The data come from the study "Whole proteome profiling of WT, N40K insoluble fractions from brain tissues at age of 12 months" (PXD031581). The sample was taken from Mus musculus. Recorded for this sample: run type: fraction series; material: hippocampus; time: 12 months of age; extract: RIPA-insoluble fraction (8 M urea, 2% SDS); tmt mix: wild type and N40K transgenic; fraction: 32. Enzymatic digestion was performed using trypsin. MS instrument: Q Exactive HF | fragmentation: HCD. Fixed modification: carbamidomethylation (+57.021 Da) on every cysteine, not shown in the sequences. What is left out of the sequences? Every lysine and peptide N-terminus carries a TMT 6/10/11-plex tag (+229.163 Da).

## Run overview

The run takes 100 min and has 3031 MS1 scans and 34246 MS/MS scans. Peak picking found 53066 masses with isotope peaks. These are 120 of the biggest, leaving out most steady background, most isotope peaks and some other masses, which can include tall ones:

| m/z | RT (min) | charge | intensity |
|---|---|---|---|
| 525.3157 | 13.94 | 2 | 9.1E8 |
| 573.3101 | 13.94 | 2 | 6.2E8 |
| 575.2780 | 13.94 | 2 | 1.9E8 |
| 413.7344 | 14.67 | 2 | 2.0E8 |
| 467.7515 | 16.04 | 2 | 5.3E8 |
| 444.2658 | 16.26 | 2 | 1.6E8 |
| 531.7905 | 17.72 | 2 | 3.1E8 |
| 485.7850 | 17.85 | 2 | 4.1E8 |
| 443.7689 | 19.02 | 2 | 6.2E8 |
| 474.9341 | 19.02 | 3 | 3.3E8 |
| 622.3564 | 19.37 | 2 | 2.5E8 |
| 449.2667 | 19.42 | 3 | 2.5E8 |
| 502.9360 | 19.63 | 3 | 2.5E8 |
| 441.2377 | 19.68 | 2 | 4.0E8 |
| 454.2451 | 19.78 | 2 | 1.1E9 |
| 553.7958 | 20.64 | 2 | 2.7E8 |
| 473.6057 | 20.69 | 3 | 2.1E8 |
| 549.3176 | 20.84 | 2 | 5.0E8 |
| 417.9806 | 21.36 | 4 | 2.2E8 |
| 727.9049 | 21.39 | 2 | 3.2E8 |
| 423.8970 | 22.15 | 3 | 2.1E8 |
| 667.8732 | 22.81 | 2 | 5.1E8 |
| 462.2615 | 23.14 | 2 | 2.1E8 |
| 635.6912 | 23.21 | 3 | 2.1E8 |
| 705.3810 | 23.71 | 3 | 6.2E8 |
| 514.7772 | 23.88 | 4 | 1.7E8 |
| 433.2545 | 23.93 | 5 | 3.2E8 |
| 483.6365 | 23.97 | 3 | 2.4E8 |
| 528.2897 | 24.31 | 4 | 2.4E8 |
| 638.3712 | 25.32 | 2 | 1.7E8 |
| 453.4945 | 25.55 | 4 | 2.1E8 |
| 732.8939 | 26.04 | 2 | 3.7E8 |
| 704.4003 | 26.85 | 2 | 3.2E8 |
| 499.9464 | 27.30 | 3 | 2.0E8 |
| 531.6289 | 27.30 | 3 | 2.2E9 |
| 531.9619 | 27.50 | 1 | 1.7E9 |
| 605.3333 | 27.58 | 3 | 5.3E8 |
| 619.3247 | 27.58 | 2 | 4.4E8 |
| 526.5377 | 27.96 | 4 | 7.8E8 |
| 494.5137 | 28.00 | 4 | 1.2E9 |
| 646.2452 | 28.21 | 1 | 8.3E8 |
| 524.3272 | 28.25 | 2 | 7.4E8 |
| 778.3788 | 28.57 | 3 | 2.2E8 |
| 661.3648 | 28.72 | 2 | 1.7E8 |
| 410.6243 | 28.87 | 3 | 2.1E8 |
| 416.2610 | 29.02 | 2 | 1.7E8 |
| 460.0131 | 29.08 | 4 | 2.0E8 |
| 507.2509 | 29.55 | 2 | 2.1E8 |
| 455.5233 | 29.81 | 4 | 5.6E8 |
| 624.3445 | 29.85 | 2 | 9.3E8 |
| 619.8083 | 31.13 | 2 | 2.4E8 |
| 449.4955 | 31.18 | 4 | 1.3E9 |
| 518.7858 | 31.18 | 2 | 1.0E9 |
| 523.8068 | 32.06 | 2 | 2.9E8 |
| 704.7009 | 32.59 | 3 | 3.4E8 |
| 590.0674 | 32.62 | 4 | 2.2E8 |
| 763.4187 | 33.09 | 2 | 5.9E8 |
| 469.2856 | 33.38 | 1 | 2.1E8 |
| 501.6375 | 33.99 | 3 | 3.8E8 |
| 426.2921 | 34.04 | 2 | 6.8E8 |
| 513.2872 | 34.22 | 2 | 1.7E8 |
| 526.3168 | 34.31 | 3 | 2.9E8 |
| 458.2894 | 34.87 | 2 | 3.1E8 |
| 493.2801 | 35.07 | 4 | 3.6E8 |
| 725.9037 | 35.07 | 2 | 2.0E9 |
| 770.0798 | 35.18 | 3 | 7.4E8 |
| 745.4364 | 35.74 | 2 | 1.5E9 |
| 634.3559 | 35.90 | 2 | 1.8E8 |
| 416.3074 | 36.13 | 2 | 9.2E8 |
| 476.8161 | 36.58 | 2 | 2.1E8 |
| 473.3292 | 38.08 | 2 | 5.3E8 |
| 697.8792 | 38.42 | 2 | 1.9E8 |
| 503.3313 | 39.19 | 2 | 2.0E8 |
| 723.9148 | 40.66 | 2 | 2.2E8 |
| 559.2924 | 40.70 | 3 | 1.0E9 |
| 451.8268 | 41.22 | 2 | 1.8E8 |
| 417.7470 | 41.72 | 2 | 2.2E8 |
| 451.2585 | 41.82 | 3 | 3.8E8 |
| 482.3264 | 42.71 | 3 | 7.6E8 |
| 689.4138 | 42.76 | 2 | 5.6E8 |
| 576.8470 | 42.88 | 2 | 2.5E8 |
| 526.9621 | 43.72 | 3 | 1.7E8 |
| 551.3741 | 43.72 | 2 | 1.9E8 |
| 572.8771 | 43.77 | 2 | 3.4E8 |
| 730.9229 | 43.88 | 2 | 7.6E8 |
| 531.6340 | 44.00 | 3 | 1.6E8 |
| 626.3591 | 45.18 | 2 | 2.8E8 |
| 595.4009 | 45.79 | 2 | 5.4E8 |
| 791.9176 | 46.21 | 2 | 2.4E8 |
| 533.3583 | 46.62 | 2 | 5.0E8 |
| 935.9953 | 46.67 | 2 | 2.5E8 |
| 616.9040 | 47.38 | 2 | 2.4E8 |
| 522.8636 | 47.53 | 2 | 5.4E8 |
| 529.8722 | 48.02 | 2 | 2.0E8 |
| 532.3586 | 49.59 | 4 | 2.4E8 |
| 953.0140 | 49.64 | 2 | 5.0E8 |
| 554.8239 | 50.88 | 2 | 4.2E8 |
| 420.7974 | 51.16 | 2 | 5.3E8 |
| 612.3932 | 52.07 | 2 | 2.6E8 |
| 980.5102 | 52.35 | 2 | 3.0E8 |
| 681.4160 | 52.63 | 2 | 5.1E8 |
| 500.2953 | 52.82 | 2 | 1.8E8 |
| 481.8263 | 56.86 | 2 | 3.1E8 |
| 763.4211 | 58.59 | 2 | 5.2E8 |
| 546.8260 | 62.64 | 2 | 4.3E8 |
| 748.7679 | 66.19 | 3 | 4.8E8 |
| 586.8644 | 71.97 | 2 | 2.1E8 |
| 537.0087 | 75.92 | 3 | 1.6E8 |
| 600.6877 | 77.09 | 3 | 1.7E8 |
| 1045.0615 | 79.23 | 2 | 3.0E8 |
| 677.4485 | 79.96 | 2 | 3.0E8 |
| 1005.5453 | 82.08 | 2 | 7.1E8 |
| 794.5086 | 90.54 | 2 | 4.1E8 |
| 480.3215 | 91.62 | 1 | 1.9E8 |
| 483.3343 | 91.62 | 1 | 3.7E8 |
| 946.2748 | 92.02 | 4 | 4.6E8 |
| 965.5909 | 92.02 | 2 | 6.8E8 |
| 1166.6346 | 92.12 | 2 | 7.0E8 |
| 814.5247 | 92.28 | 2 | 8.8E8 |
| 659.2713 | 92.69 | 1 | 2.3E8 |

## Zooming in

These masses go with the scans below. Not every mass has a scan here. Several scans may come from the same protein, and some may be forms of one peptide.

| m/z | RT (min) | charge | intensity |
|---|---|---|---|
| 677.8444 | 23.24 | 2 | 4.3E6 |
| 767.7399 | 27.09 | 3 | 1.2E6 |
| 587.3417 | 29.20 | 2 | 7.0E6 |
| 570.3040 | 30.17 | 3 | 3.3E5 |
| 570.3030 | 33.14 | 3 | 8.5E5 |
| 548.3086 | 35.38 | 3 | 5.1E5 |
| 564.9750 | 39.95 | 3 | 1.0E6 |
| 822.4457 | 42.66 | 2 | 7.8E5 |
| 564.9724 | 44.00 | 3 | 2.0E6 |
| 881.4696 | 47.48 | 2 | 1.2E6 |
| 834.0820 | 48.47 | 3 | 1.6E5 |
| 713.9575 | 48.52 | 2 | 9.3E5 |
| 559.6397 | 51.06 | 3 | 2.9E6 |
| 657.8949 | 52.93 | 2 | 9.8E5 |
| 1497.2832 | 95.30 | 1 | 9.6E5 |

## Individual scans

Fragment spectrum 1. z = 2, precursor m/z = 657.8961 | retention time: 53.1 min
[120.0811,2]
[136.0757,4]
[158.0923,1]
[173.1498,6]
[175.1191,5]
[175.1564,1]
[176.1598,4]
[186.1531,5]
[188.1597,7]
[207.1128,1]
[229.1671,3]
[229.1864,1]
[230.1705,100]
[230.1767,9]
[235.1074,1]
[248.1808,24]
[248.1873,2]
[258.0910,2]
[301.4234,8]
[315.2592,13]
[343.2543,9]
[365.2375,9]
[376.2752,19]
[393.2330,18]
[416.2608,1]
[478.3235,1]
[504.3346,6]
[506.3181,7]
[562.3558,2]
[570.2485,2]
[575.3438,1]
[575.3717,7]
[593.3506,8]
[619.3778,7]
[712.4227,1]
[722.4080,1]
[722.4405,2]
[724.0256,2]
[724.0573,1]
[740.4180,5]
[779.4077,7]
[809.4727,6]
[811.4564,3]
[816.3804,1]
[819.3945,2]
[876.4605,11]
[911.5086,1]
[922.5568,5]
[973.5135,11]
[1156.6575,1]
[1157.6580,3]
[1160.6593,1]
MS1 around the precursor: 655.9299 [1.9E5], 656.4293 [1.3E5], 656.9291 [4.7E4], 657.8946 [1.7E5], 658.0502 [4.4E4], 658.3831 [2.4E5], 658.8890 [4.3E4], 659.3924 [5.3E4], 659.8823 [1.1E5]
Top candidate: YISFAQK (confident, 99%)
Protein: Mitogen-activated protein kinase kinase kinase 4 (Map3k4, O08648)
Ion assignments: 120.0811 [imm(F)]; 136.0757 [imm(Y)]; 230.1705 [cleaved tag]; 365.2375 [a1]; 376.2752 [y1]; 393.2330 [b1]; 478.3235 [a2]; 504.3346 [y2]; 506.3181 [b2]; 575.3438 [b3-H2O]; 575.3717 [y3]; 593.3506 [b3]; 712.4227 [a4]; 722.4080 [b4-H2O]; 722.4405 [y4]; 740.4180 [b4]; 809.4727 [y5]; 811.4564 [b5]; 922.5568 [y6]

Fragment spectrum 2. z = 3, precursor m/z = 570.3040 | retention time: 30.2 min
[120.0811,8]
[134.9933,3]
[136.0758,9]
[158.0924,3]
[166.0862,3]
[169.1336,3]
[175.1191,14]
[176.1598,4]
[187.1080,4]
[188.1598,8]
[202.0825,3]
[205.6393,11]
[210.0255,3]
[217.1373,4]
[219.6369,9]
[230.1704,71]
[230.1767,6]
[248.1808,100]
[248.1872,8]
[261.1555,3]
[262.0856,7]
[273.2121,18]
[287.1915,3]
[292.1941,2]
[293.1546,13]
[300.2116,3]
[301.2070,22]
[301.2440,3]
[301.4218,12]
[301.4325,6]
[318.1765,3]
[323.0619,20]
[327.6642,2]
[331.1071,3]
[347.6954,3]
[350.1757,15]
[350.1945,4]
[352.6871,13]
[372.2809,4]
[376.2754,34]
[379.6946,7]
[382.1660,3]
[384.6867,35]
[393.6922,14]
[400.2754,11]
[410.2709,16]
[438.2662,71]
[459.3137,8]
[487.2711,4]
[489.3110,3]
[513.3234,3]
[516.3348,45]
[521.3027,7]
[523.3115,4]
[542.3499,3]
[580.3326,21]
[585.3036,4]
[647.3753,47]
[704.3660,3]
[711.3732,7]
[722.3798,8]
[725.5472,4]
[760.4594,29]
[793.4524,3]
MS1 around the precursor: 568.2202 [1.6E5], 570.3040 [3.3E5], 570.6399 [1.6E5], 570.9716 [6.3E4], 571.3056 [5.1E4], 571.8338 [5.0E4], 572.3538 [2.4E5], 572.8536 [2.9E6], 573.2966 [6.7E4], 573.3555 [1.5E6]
Top candidate: AHM(+15.99)NSVLMGM(+15.99)K (confident, 99%)
Protein: Charged multivesicular body protein 3 (Chmp3, Q9CQ10)
Ion assignments: 219.6369 [b2^2+]; 230.1704 [cleaved tag]; 273.2121 [a1]; 293.1546 [b3^2+]; 301.2070 [b1]; 350.1757 [b4^2+]; 376.2754 [y1]; 384.6867 [b5-H2O^2+]; 393.6922 [b5^2+]; 410.2709 [a2]; 438.2662 [b2]; 459.3137 [y2-CH4SO]; 516.3348 [y3-CH4SO]; 521.3027 [b3-CH4SO]; 523.3115 [y2]; 580.3326 [y3]; 585.3036 [b3]; 647.3753 [y4-CH4SO]; 711.3732 [y4]; 722.3798 [b5-CH4SO]; 760.4594 [y5-CH4SO]

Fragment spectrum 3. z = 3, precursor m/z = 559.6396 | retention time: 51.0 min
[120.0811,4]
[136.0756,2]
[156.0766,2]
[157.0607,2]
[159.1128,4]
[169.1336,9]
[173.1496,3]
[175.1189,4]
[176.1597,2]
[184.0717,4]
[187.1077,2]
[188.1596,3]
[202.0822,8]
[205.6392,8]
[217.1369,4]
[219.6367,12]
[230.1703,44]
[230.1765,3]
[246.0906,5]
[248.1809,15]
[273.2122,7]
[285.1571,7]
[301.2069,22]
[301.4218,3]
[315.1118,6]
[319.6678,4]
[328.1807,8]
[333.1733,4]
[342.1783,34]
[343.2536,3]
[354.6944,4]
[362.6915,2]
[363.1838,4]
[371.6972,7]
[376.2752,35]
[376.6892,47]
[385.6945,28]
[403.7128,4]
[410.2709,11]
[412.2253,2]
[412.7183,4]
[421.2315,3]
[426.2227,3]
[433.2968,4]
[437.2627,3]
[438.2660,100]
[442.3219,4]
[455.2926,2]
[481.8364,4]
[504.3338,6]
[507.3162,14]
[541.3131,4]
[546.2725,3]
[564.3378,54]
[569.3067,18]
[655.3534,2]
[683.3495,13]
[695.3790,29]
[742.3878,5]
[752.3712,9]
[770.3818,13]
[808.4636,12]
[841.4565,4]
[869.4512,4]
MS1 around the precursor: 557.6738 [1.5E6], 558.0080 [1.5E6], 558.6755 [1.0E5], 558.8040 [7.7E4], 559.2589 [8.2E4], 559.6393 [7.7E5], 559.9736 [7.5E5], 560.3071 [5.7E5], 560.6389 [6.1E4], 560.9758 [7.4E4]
Against scan 2, this peptide measures about 31.99 Da lighter. Recurring here: that scan's b1, b2, b2^2+ and y1.
Top candidate: AHMNSVLMGMK (confident, 99%)
Protein: Charged multivesicular body protein 3 (Chmp3, Q9CQ10)
Ion assignments: 159.1128 [internal-SV-CO]; 184.0717 [internal-NS-H2O]; 187.1077 [internal-SV]; 202.0822 [internal-NS]; 219.6367 [b2^2+]; 230.1703 [cleaved tag]; 246.0906 [internal-MN]; 273.2122 [a1]; 285.1571 [b3^2+]; 301.2069 [b1]; 333.1733 [b4-H2O^2+]; 342.1783 [b4^2+]; 376.2752 [y1]; 376.6892 [b5-H2O^2+]; 385.6945 [b5^2+]; 410.2709 [a2]; 426.2227 [b6-H2O^2+]; 438.2660 [b2]; 507.3162 [y2]; 541.3131 [a3]; 564.3378 [y3]; 569.3067 [b3]; 655.3534 [a4]; 683.3495 [b4]; 695.3790 [y4]; 742.3878 [a5]; 752.3712 [b5-H2O]; 770.3818 [b5]; 808.4636 [y5]; 841.4565 [a6]; 869.4512 [b6]

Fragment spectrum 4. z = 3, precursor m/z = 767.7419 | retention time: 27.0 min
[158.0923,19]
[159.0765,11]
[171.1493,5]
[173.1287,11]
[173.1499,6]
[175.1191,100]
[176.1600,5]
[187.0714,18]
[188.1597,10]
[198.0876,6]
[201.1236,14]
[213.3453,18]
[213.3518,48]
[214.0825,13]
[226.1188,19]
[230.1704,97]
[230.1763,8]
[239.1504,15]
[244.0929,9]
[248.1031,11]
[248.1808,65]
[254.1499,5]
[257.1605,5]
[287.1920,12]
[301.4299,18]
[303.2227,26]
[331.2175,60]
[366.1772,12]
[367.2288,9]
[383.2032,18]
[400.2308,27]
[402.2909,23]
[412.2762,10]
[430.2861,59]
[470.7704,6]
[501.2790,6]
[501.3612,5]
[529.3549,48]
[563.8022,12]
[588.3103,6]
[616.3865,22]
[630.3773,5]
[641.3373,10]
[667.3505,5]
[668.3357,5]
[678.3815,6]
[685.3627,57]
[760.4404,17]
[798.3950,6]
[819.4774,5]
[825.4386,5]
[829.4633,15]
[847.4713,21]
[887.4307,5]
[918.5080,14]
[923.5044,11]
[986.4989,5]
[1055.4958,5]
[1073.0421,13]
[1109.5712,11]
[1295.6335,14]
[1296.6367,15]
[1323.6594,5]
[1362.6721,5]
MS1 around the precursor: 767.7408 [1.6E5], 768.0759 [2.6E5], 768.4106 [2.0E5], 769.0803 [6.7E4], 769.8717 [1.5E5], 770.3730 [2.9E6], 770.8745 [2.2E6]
Top candidate: TVVSSGSAAGEGEVRPSTPQR (confident, 99%)
Protein: XK-related protein 4 (Xkr4, Q5GH67)
Ion assignments: 158.0923 [y1-NH3]; 159.0765 [internal-SA]; 175.1191 [y1]; 187.0714 [internal-GE]; 226.1188 [internal-PQ]; 230.1704 [cleaved tag]; 244.0929 [internal-GEG]; 303.2227 [a1]; 331.2175 [b1]; 383.2032 [y3-NH3]; 400.2308 [y3]; 402.2909 [a2]; 412.2762 [b2-H2O]; 430.2861 [b2]; 470.7704 [y8^2+]; 501.2790 [y4]; 501.3612 [a3]; 529.3549 [b3]; 563.8022 [y10^2+]; 588.3103 [y5]; 616.3865 [b4]; 667.3505 [y6-H2O]; 668.3357 [y6-NH3]; 685.3627 [y6]; 760.4404 [b6]; 819.4774 [a7]; 829.4633 [b7-H2O]; 847.4713 [b7]; 918.5080 [b8]; 923.5044 [y8-NH3]; 1109.5712 [y10-NH3]; 1295.6335 [y12-NH3]; 1296.6367 [y12-NH3 isotope]

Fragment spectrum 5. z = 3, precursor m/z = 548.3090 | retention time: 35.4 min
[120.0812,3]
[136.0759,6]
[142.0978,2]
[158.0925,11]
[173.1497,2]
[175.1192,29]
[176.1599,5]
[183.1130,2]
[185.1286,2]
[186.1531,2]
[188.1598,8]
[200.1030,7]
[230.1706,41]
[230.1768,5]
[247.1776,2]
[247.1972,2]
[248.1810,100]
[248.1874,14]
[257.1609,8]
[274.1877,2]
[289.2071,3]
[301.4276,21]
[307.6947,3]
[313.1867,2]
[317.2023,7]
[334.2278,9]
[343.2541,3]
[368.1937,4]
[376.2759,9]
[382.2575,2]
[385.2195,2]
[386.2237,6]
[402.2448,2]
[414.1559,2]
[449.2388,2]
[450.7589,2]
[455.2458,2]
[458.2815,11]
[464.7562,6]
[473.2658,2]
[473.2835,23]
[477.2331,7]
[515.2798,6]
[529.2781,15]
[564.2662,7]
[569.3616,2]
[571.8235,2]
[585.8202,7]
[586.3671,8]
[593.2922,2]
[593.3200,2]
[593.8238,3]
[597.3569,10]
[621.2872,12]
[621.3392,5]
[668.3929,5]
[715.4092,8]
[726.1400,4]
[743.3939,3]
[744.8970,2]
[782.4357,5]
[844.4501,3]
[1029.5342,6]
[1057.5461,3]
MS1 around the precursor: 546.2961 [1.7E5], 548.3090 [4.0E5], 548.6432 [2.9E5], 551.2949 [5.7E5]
Top candidate: LDRANEEIAQVR (confident, 99%)
Protein: Transforming acidic coiled-coil-containing protein 1 (Tacc1, Q6Y685)
Ion assignments: 158.0925 [y1-NH3]; 175.1192 [y1]; 230.1706 [cleaved tag]; 257.1609 [y2-NH3]; 274.1877 [y2]; 307.6947 [b3^2+]; 313.1867 [internal-IAQ]; 343.2541 [b1]; 385.2195 [y3-NH3]; 402.2448 [y3]; 458.2815 [b2]; 464.7562 [b6^2+]; 473.2835 [y4]; 529.2781 [b7^2+]; 585.8202 [b8^2+]; 586.3671 [y5]; 593.3200 [y10^2+]; 593.8238 [y10^2+ isotope]; 597.3569 [b3-NH3]; 621.3392 [b9^2+]; 668.3929 [b4-NH3]; 715.4092 [y6]; 782.4357 [b5-NH3]; 844.4501 [y7]; 1029.5342 [y9]; 1057.5461 [b7]

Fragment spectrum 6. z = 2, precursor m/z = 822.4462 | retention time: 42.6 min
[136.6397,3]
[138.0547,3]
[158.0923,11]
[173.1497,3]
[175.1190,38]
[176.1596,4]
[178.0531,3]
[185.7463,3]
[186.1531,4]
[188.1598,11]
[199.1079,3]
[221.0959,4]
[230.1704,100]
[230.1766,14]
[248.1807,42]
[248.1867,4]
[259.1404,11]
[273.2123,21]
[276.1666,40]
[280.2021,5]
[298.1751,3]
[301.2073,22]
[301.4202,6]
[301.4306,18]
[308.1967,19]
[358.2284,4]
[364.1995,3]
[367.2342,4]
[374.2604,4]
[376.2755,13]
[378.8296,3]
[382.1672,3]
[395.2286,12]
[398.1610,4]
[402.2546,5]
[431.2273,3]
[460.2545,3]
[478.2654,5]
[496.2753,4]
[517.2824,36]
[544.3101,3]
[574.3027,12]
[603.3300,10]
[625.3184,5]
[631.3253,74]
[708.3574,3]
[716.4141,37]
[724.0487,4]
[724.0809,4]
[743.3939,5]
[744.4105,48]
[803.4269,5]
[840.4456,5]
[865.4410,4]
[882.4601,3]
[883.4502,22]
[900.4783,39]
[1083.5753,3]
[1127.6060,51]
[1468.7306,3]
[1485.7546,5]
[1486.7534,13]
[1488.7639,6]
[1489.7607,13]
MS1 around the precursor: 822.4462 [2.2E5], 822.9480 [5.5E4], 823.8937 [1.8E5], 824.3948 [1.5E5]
Top candidate: ATDGGIPPLSTETR (confident, 99%)
Protein: Protocadherin gamma subfamily A, 7 (Pcdhga7, Q6DD96)
Ion assignments: 158.0923 [y1-NH3]; 175.1190 [y1]; 230.1704 [cleaved tag]; 259.1404 [y2-NH3]; 273.2123 [a1]; 276.1666 [y2]; 298.1751 [internal-PLS]; 301.2073 [b1]; 308.1967 [internal-IPP]; 374.2604 [a2]; 395.2286 [internal-PPLS]; 402.2546 [b2]; 496.2753 [internal-PPLST]; 517.2824 [b3]; 574.3027 [b4]; 603.3300 [a5]; 625.3184 [internal-PPLSTE]; 631.3253 [b5]; 716.4141 [a6]; 744.4105 [b6]; 803.4269 [y7]; 882.4601 [y8-H2O]; 883.4502 [y8-NH3]; 900.4783 [y8]; 1127.6060 [y11]

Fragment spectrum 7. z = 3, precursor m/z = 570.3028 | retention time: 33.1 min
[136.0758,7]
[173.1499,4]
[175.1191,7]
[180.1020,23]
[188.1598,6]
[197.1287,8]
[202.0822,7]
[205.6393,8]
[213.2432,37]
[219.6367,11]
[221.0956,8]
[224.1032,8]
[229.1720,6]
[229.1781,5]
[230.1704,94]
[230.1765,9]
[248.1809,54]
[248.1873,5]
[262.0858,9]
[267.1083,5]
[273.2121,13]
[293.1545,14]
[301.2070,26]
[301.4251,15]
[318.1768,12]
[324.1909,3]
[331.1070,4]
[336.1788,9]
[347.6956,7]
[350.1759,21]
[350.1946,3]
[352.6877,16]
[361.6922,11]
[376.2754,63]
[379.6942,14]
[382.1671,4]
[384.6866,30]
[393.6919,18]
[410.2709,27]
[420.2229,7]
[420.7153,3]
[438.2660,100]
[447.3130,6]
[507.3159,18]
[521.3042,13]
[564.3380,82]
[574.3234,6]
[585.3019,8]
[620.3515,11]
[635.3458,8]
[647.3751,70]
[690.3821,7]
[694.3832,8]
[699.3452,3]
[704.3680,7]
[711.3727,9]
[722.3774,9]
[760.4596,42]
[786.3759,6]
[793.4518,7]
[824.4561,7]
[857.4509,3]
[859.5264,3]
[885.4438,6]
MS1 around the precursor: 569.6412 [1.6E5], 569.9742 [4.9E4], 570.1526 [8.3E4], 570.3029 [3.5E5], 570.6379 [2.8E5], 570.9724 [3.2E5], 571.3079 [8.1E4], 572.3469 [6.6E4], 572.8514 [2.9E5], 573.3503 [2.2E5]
Same precursor as scan 2, but 3 min later. A modification may sit on another residue here, which would move the fragments between the two sites. Recurring here: scan 2's b2, b2^2+, b3, b3^2+, b4^2+, b5^2+, y1 and y4.
Top candidate: AHM(+15.99)NSVLM(+15.99)GMK (confident, 99%)
Protein: Charged multivesicular body protein 3 (Chmp3, Q9CQ10)
Ion assignments: 202.0822 [internal-NS]; 219.6367 [b2^2+]; 230.1704 [cleaved tag]; 262.0858 [internal-M(+15.99)N]; 273.2121 [a1]; 293.1545 [b3^2+]; 301.2070 [b1]; 350.1759 [b4^2+]; 376.2754 [y1]; 384.6866 [b5-H2O^2+]; 393.6919 [b5^2+]; 410.2709 [a2]; 438.2660 [b2]; 507.3159 [y2]; 521.3042 [b3-CH4SO]; 564.3380 [y3]; 585.3019 [b3]; 635.3458 [b4-CH4SO]; 647.3751 [y4-CH4SO]; 699.3452 [b4]; 711.3727 [y4]; 722.3774 [b5-CH4SO]; 760.4596 [y5-CH4SO]; 786.3759 [b5]; 824.4561 [y5]; 857.4509 [a6]; 859.5264 [y6-CH4SO]; 885.4438 [b6]

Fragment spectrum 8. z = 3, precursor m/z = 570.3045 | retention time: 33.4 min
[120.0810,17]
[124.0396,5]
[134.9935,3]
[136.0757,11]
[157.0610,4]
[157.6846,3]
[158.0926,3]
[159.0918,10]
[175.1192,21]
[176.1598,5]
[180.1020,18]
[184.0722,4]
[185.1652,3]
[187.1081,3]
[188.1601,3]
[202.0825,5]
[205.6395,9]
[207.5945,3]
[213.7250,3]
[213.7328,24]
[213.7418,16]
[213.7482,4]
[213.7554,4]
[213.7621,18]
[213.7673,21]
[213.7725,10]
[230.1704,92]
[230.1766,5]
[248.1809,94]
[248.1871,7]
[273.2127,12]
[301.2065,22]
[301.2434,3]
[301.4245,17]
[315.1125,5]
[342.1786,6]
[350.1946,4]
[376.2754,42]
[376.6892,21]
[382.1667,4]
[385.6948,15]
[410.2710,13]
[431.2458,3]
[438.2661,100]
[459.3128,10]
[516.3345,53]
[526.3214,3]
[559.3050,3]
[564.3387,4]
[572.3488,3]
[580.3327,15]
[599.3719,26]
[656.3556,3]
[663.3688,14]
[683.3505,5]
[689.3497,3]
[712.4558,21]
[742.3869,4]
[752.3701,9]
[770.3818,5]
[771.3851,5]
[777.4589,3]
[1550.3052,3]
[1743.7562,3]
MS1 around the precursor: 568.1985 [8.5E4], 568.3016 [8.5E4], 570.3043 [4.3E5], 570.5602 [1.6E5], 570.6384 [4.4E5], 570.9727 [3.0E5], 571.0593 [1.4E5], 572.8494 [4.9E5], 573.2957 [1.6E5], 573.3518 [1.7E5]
Same precursor as scan 2, but 3 min later. A modification may sit on another residue here, which would move the fragments between the two sites. Recurring here: scan 2's b1, b2, y1 and y3.
Top candidate: AHMNSVLM(+15.99)GM(+15.99)K (confident, 99%)
Protein: Charged multivesicular body protein 3 (Chmp3, Q9CQ10)
Ion assignments: 230.1704 [cleaved tag]; 273.2127 [a1]; 301.2065 [b1]; 342.1786 [b4^2+]; 376.2754 [y1]; 376.6892 [b5-H2O^2+]; 385.6948 [b5^2+]; 410.2710 [a2]; 438.2661 [b2]; 459.3128 [y2-CH4SO]; 516.3345 [y3-CH4SO]; 580.3327 [y3]; 663.3688 [y4-CH4SO]; 683.3505 [b4]; 742.3869 [a5]; 752.3701 [b5-H2O]; 770.3818 [b5]

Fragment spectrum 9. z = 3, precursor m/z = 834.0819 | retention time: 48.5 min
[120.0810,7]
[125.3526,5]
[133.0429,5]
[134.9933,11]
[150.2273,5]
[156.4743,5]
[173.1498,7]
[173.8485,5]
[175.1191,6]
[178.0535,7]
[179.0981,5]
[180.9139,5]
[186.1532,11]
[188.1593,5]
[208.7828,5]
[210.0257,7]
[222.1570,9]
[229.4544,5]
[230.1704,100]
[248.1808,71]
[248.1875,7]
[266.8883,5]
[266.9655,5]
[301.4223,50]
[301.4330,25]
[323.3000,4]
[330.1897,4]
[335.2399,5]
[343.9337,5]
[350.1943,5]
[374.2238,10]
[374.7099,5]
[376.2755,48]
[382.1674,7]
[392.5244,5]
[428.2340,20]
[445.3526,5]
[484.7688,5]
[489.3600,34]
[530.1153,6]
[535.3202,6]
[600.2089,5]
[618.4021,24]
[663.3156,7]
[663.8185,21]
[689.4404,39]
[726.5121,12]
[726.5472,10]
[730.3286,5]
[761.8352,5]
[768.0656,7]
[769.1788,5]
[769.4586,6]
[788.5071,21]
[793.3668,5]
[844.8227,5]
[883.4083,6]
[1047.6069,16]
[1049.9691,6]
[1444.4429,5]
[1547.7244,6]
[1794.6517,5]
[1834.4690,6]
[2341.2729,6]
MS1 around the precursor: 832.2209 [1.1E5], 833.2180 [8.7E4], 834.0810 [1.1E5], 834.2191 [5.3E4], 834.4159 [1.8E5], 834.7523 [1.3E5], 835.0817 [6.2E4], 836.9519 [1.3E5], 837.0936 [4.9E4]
Top candidate: M(+15.99)DNSRDLNM(+15.99)DCVVAEIK (probable, 90%)
Protein: Keratin, type II cuticular Hb6 (Krt86, P97861) (or a close relative), a common contaminant
Ion assignments: 133.0429 [imm(C(cam))]; 230.1704 [cleaved tag]; 376.2755 [y1]; 428.2340 [b2-CH4SO]; 489.3600 [y2]; 618.4021 [y3]; 689.4404 [y4]; 788.5071 [y5]; 1047.6069 [y7]

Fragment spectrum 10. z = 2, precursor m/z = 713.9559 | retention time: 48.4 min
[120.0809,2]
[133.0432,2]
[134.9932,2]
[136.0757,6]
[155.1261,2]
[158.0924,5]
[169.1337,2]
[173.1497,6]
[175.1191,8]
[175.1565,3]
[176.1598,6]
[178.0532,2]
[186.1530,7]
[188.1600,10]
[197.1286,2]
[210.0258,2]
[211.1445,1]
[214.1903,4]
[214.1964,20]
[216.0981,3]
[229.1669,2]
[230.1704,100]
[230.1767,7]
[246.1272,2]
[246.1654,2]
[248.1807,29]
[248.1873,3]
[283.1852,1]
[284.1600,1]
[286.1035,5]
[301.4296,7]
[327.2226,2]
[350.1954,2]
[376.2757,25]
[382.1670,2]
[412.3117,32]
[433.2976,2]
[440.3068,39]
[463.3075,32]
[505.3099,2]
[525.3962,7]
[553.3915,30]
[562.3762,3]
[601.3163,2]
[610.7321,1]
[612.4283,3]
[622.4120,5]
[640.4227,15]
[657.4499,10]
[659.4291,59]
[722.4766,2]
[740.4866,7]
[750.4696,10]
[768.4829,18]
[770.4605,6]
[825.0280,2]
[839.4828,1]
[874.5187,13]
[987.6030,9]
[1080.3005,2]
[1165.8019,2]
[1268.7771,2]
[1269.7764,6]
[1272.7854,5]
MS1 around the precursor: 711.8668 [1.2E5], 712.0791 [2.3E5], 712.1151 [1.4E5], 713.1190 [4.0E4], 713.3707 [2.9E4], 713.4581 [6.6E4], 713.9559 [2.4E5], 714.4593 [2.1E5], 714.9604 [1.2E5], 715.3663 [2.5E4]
Top candidate: PILSQPVSK (confident, 99%)
Protein: Caskin-1 (Caskin1, Q6P9K8)
Ion assignments: 169.1337 [internal-PV-CO]; 197.1286 [internal-PV]; 216.0981 [internal-SQ]; 230.1704 [cleaved tag]; 284.1600 [internal-PVS]; 327.2226 [b1]; 376.2757 [y1]; 412.3117 [a2]; 440.3068 [b2]; 463.3075 [y2]; 525.3962 [a3]; 553.3915 [b3]; 562.3762 [y3]; 612.4283 [a4]; 622.4120 [b4-H2O]; 640.4227 [b4]; 659.4291 [y4]; 740.4866 [a5]; 750.4696 [b5-H2O]; 768.4829 [b5]; 770.4605 [y5-NH3]; 874.5187 [y6]; 987.6030 [y7]

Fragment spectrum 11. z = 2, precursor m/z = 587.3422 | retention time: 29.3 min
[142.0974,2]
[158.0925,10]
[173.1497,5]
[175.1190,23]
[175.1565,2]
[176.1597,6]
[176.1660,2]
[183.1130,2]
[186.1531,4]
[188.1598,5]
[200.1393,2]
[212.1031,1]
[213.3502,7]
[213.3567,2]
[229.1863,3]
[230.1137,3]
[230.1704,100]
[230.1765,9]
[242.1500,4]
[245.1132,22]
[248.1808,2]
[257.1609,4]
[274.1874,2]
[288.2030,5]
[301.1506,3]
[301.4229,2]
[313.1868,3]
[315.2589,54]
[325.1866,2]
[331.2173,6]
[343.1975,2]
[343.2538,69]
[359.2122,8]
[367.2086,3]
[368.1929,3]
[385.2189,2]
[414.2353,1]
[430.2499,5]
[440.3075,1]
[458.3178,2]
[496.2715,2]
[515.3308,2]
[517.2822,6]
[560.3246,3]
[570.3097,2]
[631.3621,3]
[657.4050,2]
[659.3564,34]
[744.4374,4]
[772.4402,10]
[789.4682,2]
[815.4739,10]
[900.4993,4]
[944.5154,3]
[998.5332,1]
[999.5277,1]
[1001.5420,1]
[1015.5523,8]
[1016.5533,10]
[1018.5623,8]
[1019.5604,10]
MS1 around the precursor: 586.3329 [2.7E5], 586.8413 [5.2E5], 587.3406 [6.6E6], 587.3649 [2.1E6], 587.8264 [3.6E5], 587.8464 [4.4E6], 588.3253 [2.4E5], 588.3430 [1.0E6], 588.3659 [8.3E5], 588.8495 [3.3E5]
Top candidate: EASAALQVR (confident, 99%)
Protein: Caskin-1 (Caskin1, Q6P9K8)
Ion assignments: 158.0925 [y1-NH3]; 175.1190 [y1]; 212.1031 [internal-ASA-H2O]; 230.1137 [internal-ASA]; 230.1704 [cleaved tag]; 257.1609 [y2-NH3]; 274.1874 [y2]; 301.1506 [internal-ASAA]; 313.1868 [internal-ALQ]; 331.2173 [a1]; 343.1975 [internal-SAAL]; 359.2122 [b1]; 385.2189 [y3-NH3]; 430.2499 [b2]; 515.3308 [y4]; 517.2822 [b3]; 570.3097 [b4-H2O]; 631.3621 [a5]; 657.4050 [y6]; 659.3564 [b5]; 744.4374 [y7]; 772.4402 [b6]; 815.4739 [y8]; 900.4993 [b7]

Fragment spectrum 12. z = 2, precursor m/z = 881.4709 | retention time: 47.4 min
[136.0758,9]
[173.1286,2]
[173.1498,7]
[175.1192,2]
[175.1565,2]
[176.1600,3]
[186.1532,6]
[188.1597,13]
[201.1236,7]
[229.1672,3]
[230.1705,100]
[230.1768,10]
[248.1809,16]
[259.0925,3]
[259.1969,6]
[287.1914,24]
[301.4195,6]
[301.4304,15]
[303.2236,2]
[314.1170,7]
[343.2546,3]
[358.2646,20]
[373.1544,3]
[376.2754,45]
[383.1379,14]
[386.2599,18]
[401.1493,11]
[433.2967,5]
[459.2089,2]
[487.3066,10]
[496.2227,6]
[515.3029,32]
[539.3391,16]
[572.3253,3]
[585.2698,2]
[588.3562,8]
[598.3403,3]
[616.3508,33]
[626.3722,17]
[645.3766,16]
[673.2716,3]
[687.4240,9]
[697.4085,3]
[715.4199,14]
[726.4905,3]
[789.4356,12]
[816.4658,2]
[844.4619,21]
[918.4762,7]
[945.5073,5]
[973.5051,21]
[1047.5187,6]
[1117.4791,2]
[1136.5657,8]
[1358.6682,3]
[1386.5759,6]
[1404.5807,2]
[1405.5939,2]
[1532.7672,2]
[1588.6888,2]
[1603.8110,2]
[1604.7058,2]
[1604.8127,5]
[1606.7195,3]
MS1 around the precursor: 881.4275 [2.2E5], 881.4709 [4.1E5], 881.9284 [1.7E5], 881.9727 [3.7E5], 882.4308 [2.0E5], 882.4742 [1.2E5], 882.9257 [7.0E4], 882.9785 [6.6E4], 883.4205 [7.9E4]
Top candidate: GVETVEEYSYK (confident, 99%)
Protein: Mitogen-activated protein kinase kinase kinase 4 (Map3k4, O08648)
Ion assignments: 136.0758 [imm(Y)]; 173.1286 [internal-TV-CO]; 201.1236 [internal-TV]; 230.1705 [cleaved tag]; 259.0925 [internal-EE]; 259.1969 [a1]; 287.1914 [b1]; 358.2646 [a2]; 376.2754 [y1]; 386.2599 [b2]; 459.2089 [internal-ETVE]; 487.3066 [a3]; 515.3029 [b3]; 539.3391 [y2]; 588.3562 [a4]; 598.3403 [b4-H2O]; 616.3508 [b4]; 626.3722 [y3]; 687.4240 [a5]; 697.4085 [b5-H2O]; 715.4199 [b5]; 789.4356 [y4]; 816.4658 [a6]; 844.4619 [b6]; 918.4762 [y5]; 945.5073 [a7]; 973.5051 [b7]; 1047.5187 [y6]; 1136.5657 [b8]; 1358.6682 [y9-H2O]

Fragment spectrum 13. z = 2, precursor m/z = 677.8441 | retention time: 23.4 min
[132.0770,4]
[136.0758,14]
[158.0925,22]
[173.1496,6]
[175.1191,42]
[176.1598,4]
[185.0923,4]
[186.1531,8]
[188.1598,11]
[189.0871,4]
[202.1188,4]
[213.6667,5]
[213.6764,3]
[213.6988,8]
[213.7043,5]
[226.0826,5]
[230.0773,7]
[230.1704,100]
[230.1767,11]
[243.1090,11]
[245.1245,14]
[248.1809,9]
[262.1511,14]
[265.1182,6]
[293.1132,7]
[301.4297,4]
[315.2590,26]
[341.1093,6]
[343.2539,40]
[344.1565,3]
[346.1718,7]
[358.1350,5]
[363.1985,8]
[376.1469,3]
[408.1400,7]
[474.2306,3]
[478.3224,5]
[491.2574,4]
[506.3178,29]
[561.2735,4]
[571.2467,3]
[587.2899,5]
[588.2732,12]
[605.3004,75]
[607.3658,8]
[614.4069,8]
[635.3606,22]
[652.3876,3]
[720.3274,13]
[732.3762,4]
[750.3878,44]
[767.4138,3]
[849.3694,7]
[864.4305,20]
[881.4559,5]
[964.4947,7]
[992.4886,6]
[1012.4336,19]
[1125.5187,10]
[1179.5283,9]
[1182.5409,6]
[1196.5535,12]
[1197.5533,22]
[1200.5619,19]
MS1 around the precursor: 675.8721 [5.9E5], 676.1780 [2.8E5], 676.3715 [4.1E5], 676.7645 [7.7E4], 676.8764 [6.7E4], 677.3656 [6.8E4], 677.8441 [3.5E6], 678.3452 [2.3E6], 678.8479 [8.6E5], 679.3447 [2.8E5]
Top candidate: LYEDNQTSR (confident, 99%)
Protein: Guanine nucleotide-binding protein G(z) subunit alpha (Gnaz, O70443)
Ion assignments: 136.0758 [imm(Y)]; 158.0925 [y1-NH3]; 175.1191 [y1]; 189.0871 [internal-TS]; 230.0773 [internal-DN]; 230.1704 [cleaved tag]; 243.1090 [internal-NQ]; 245.1245 [y2-NH3]; 262.1511 [y2]; 265.1182 [internal-YE-CO]; 293.1132 [internal-YE]; 315.2590 [a1]; 343.2539 [b1]; 344.1565 [internal-NQT]; 346.1718 [y3-NH3]; 358.1350 [internal-DNQ]; 363.1985 [y3]; 408.1400 [internal-YED]; 474.2306 [y4-NH3]; 478.3224 [a2]; 491.2574 [y4]; 506.3178 [b2]; 587.2899 [y5-H2O]; 588.2732 [y5-NH3]; 605.3004 [y5]; 607.3658 [a3]; 635.3606 [b3]; 720.3274 [y6]; 732.3762 [b4-H2O]; 750.3878 [b4]; 849.3694 [y7]; 864.4305 [b5]; 964.4947 [a6]; 992.4886 [b6]; 1012.4336 [y8]

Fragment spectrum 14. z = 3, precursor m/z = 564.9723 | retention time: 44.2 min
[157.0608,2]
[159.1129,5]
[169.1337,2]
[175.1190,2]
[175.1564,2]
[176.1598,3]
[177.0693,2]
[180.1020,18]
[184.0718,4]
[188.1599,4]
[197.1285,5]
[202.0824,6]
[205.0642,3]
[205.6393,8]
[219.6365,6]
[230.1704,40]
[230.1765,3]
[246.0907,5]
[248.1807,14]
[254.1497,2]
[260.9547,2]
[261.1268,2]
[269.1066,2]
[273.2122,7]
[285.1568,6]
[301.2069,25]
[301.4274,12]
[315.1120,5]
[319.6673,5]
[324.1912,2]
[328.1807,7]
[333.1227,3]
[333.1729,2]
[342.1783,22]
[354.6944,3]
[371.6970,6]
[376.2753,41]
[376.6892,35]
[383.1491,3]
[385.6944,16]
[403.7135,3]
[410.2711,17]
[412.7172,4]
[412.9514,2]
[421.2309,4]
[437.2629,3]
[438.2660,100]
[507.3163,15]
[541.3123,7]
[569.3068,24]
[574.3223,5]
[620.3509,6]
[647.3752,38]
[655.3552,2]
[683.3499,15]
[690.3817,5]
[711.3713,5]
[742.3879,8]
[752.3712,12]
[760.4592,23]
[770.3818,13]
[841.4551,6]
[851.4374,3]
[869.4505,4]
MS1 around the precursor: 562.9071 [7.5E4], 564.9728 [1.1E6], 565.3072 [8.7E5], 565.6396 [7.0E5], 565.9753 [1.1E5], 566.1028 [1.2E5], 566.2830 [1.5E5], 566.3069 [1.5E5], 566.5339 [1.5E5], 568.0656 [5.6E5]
Relative to scan 7, this peptide measures about 15.99 Da lighter. The peaks in common include that scan's b1, b2, b2^2+, y1, y2 and y4. Shifted by that mass, divided by the ion's charge: scan 7's b3 to 569.3068, b3^2+ to 285.1568, b4 to 683.3499, b4^2+ to 342.1783, b5 to 770.3818.
Top candidate: AHMNSVLM(+15.99)GMK (confident, 98%)
Protein: Charged multivesicular body protein 3 (Chmp3, Q9CQ10)
Ion assignments: 177.0693 [internal-M(+15.99)G-CO]; 184.0718 [internal-NS-H2O]; 202.0824 [internal-NS]; 205.0642 [internal-M(+15.99)G]; 219.6365 [b2^2+]; 230.1704 [cleaved tag]; 246.0907 [internal-MN]; 261.1268 [internal-LM(+15.99)]; 269.1066 [internal-HM]; 273.2122 [a1]; 285.1568 [b3^2+]; 301.2069 [b1]; 315.1120 [internal-MNS-H2O]; 333.1227 [internal-MNS]; 333.1729 [b4-H2O^2+]; 342.1783 [b4^2+]; 376.2753 [y1]; 376.6892 [b5-H2O^2+]; 383.1491 [internal-HMN]; 385.6944 [b5^2+]; 410.2711 [a2]; 438.2660 [b2]; 507.3163 [y2]; 541.3123 [a3]; 569.3068 [b3]; 647.3752 [y4-CH4SO]; 655.3552 [a4]; 683.3499 [b4]; 711.3713 [y4]; 742.3879 [a5]; 752.3712 [b5-H2O]; 760.4592 [y5-CH4SO]; 770.3818 [b5]; 841.4551 [a6]; 851.4374 [b6-H2O]; 869.4505 [b6]

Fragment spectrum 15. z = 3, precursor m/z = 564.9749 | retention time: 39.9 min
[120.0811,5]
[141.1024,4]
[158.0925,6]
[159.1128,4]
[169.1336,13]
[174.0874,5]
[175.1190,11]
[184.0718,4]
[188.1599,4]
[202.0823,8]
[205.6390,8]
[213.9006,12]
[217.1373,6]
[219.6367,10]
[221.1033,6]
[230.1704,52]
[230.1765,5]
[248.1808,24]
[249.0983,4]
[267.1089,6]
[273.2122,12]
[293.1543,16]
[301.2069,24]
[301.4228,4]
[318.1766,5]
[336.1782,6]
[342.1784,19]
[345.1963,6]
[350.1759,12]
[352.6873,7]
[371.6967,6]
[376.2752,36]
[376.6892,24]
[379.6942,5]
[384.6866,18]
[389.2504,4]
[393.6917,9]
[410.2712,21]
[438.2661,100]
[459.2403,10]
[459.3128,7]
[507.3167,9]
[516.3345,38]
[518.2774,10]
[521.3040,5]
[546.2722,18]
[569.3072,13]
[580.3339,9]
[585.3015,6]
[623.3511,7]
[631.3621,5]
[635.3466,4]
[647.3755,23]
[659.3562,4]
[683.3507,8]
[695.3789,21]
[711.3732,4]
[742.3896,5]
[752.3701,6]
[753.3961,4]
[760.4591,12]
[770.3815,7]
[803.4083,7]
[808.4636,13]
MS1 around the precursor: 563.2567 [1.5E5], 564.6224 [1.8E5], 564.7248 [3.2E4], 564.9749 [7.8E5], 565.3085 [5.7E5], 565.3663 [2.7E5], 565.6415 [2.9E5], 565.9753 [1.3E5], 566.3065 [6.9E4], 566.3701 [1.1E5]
Top candidate: AHMNSVLM(+15.99)GMK (possible, 50%); AHMNSVLMGM(+15.99)K (unlikely, 25%); AHM(+15.99)NSVLMGMK (unlikely, 25%)
Protein: Charged multivesicular body protein 3 (Chmp3, Q9CQ10)
Ion assignments under the best match: 219.6367 [b2^2+]; 230.1704 [cleaved tag]; 273.2122 [a1]; 301.2069 [b1]; 342.1784 [b4^2+]; 376.2752 [y1]; 376.6892 [b5-H2O^2+]; 410.2712 [a2]; 438.2661 [b2]; 507.3167 [y2]; 569.3072 [b3]; 647.3755 [y4-CH4SO]; 683.3507 [b4]; 711.3732 [y4]; 742.3896 [a5]; 752.3701 [b5-H2O]; 760.4591 [y5-CH4SO]; 770.3815 [b5]

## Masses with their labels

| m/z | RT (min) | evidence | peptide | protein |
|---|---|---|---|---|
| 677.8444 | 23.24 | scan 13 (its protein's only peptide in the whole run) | LYEDNQTSR | Gnaz (rests on one peptide) |
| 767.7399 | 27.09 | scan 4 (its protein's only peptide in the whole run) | TVVSSGSAAGEGEVRPSTPQR | Xkr4 (rests on one peptide) |
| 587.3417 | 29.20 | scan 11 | EASAALQVR | Caskin1 |
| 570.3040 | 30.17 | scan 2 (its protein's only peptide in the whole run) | AHM(+15.99)NSVLMGM(+15.99)K | Chmp3 (rests on one peptide) |
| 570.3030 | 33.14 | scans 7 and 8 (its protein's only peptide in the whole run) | AHM(+15.99)NSVLM(+15.99)GMK | Chmp3 (rests on one peptide) |
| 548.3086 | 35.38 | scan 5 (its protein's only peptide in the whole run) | LDRANEEIAQVR | Tacc1 (rests on one peptide) |
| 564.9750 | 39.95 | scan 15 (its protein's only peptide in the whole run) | AHMNSVLM(+15.99)GMK (site uncertain) | Chmp3 (rests on one peptide) |
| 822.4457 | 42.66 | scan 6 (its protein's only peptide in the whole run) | ATDGGIPPLSTETR | Pcdhga7 (rests on one peptide) |
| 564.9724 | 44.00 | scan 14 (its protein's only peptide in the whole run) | AHMNSVLM(+15.99)GMK | Chmp3 (rests on one peptide) |
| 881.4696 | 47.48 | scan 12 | GVETVEEYSYK | Map3k4 |
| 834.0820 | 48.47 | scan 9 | M(+15.99)DNSRDLNM(+15.99)DCVVAEIK | Krt86 (or a close relative), a contaminant |
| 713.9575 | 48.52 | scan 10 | PILSQPVSK | Caskin1 |
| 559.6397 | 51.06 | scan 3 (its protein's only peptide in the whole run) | AHMNSVLMGMK | Chmp3 (rests on one peptide) |
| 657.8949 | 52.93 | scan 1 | YISFAQK | Map3k4 |
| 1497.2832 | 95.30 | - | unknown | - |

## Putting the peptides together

- Scans 1 and 12: 2 peptides of Mitogen-activated protein kinase kinase kinase 4 (Map3k4, O08648). These scans cover residues 124-134 and 1057-1063 of its 1597 residues.
- Scans 10 and 11: 2 peptides of Caskin-1 (Caskin1, Q6P9K8). These scans cover residues 279-287 and 1232-1240 of its 1431 residues.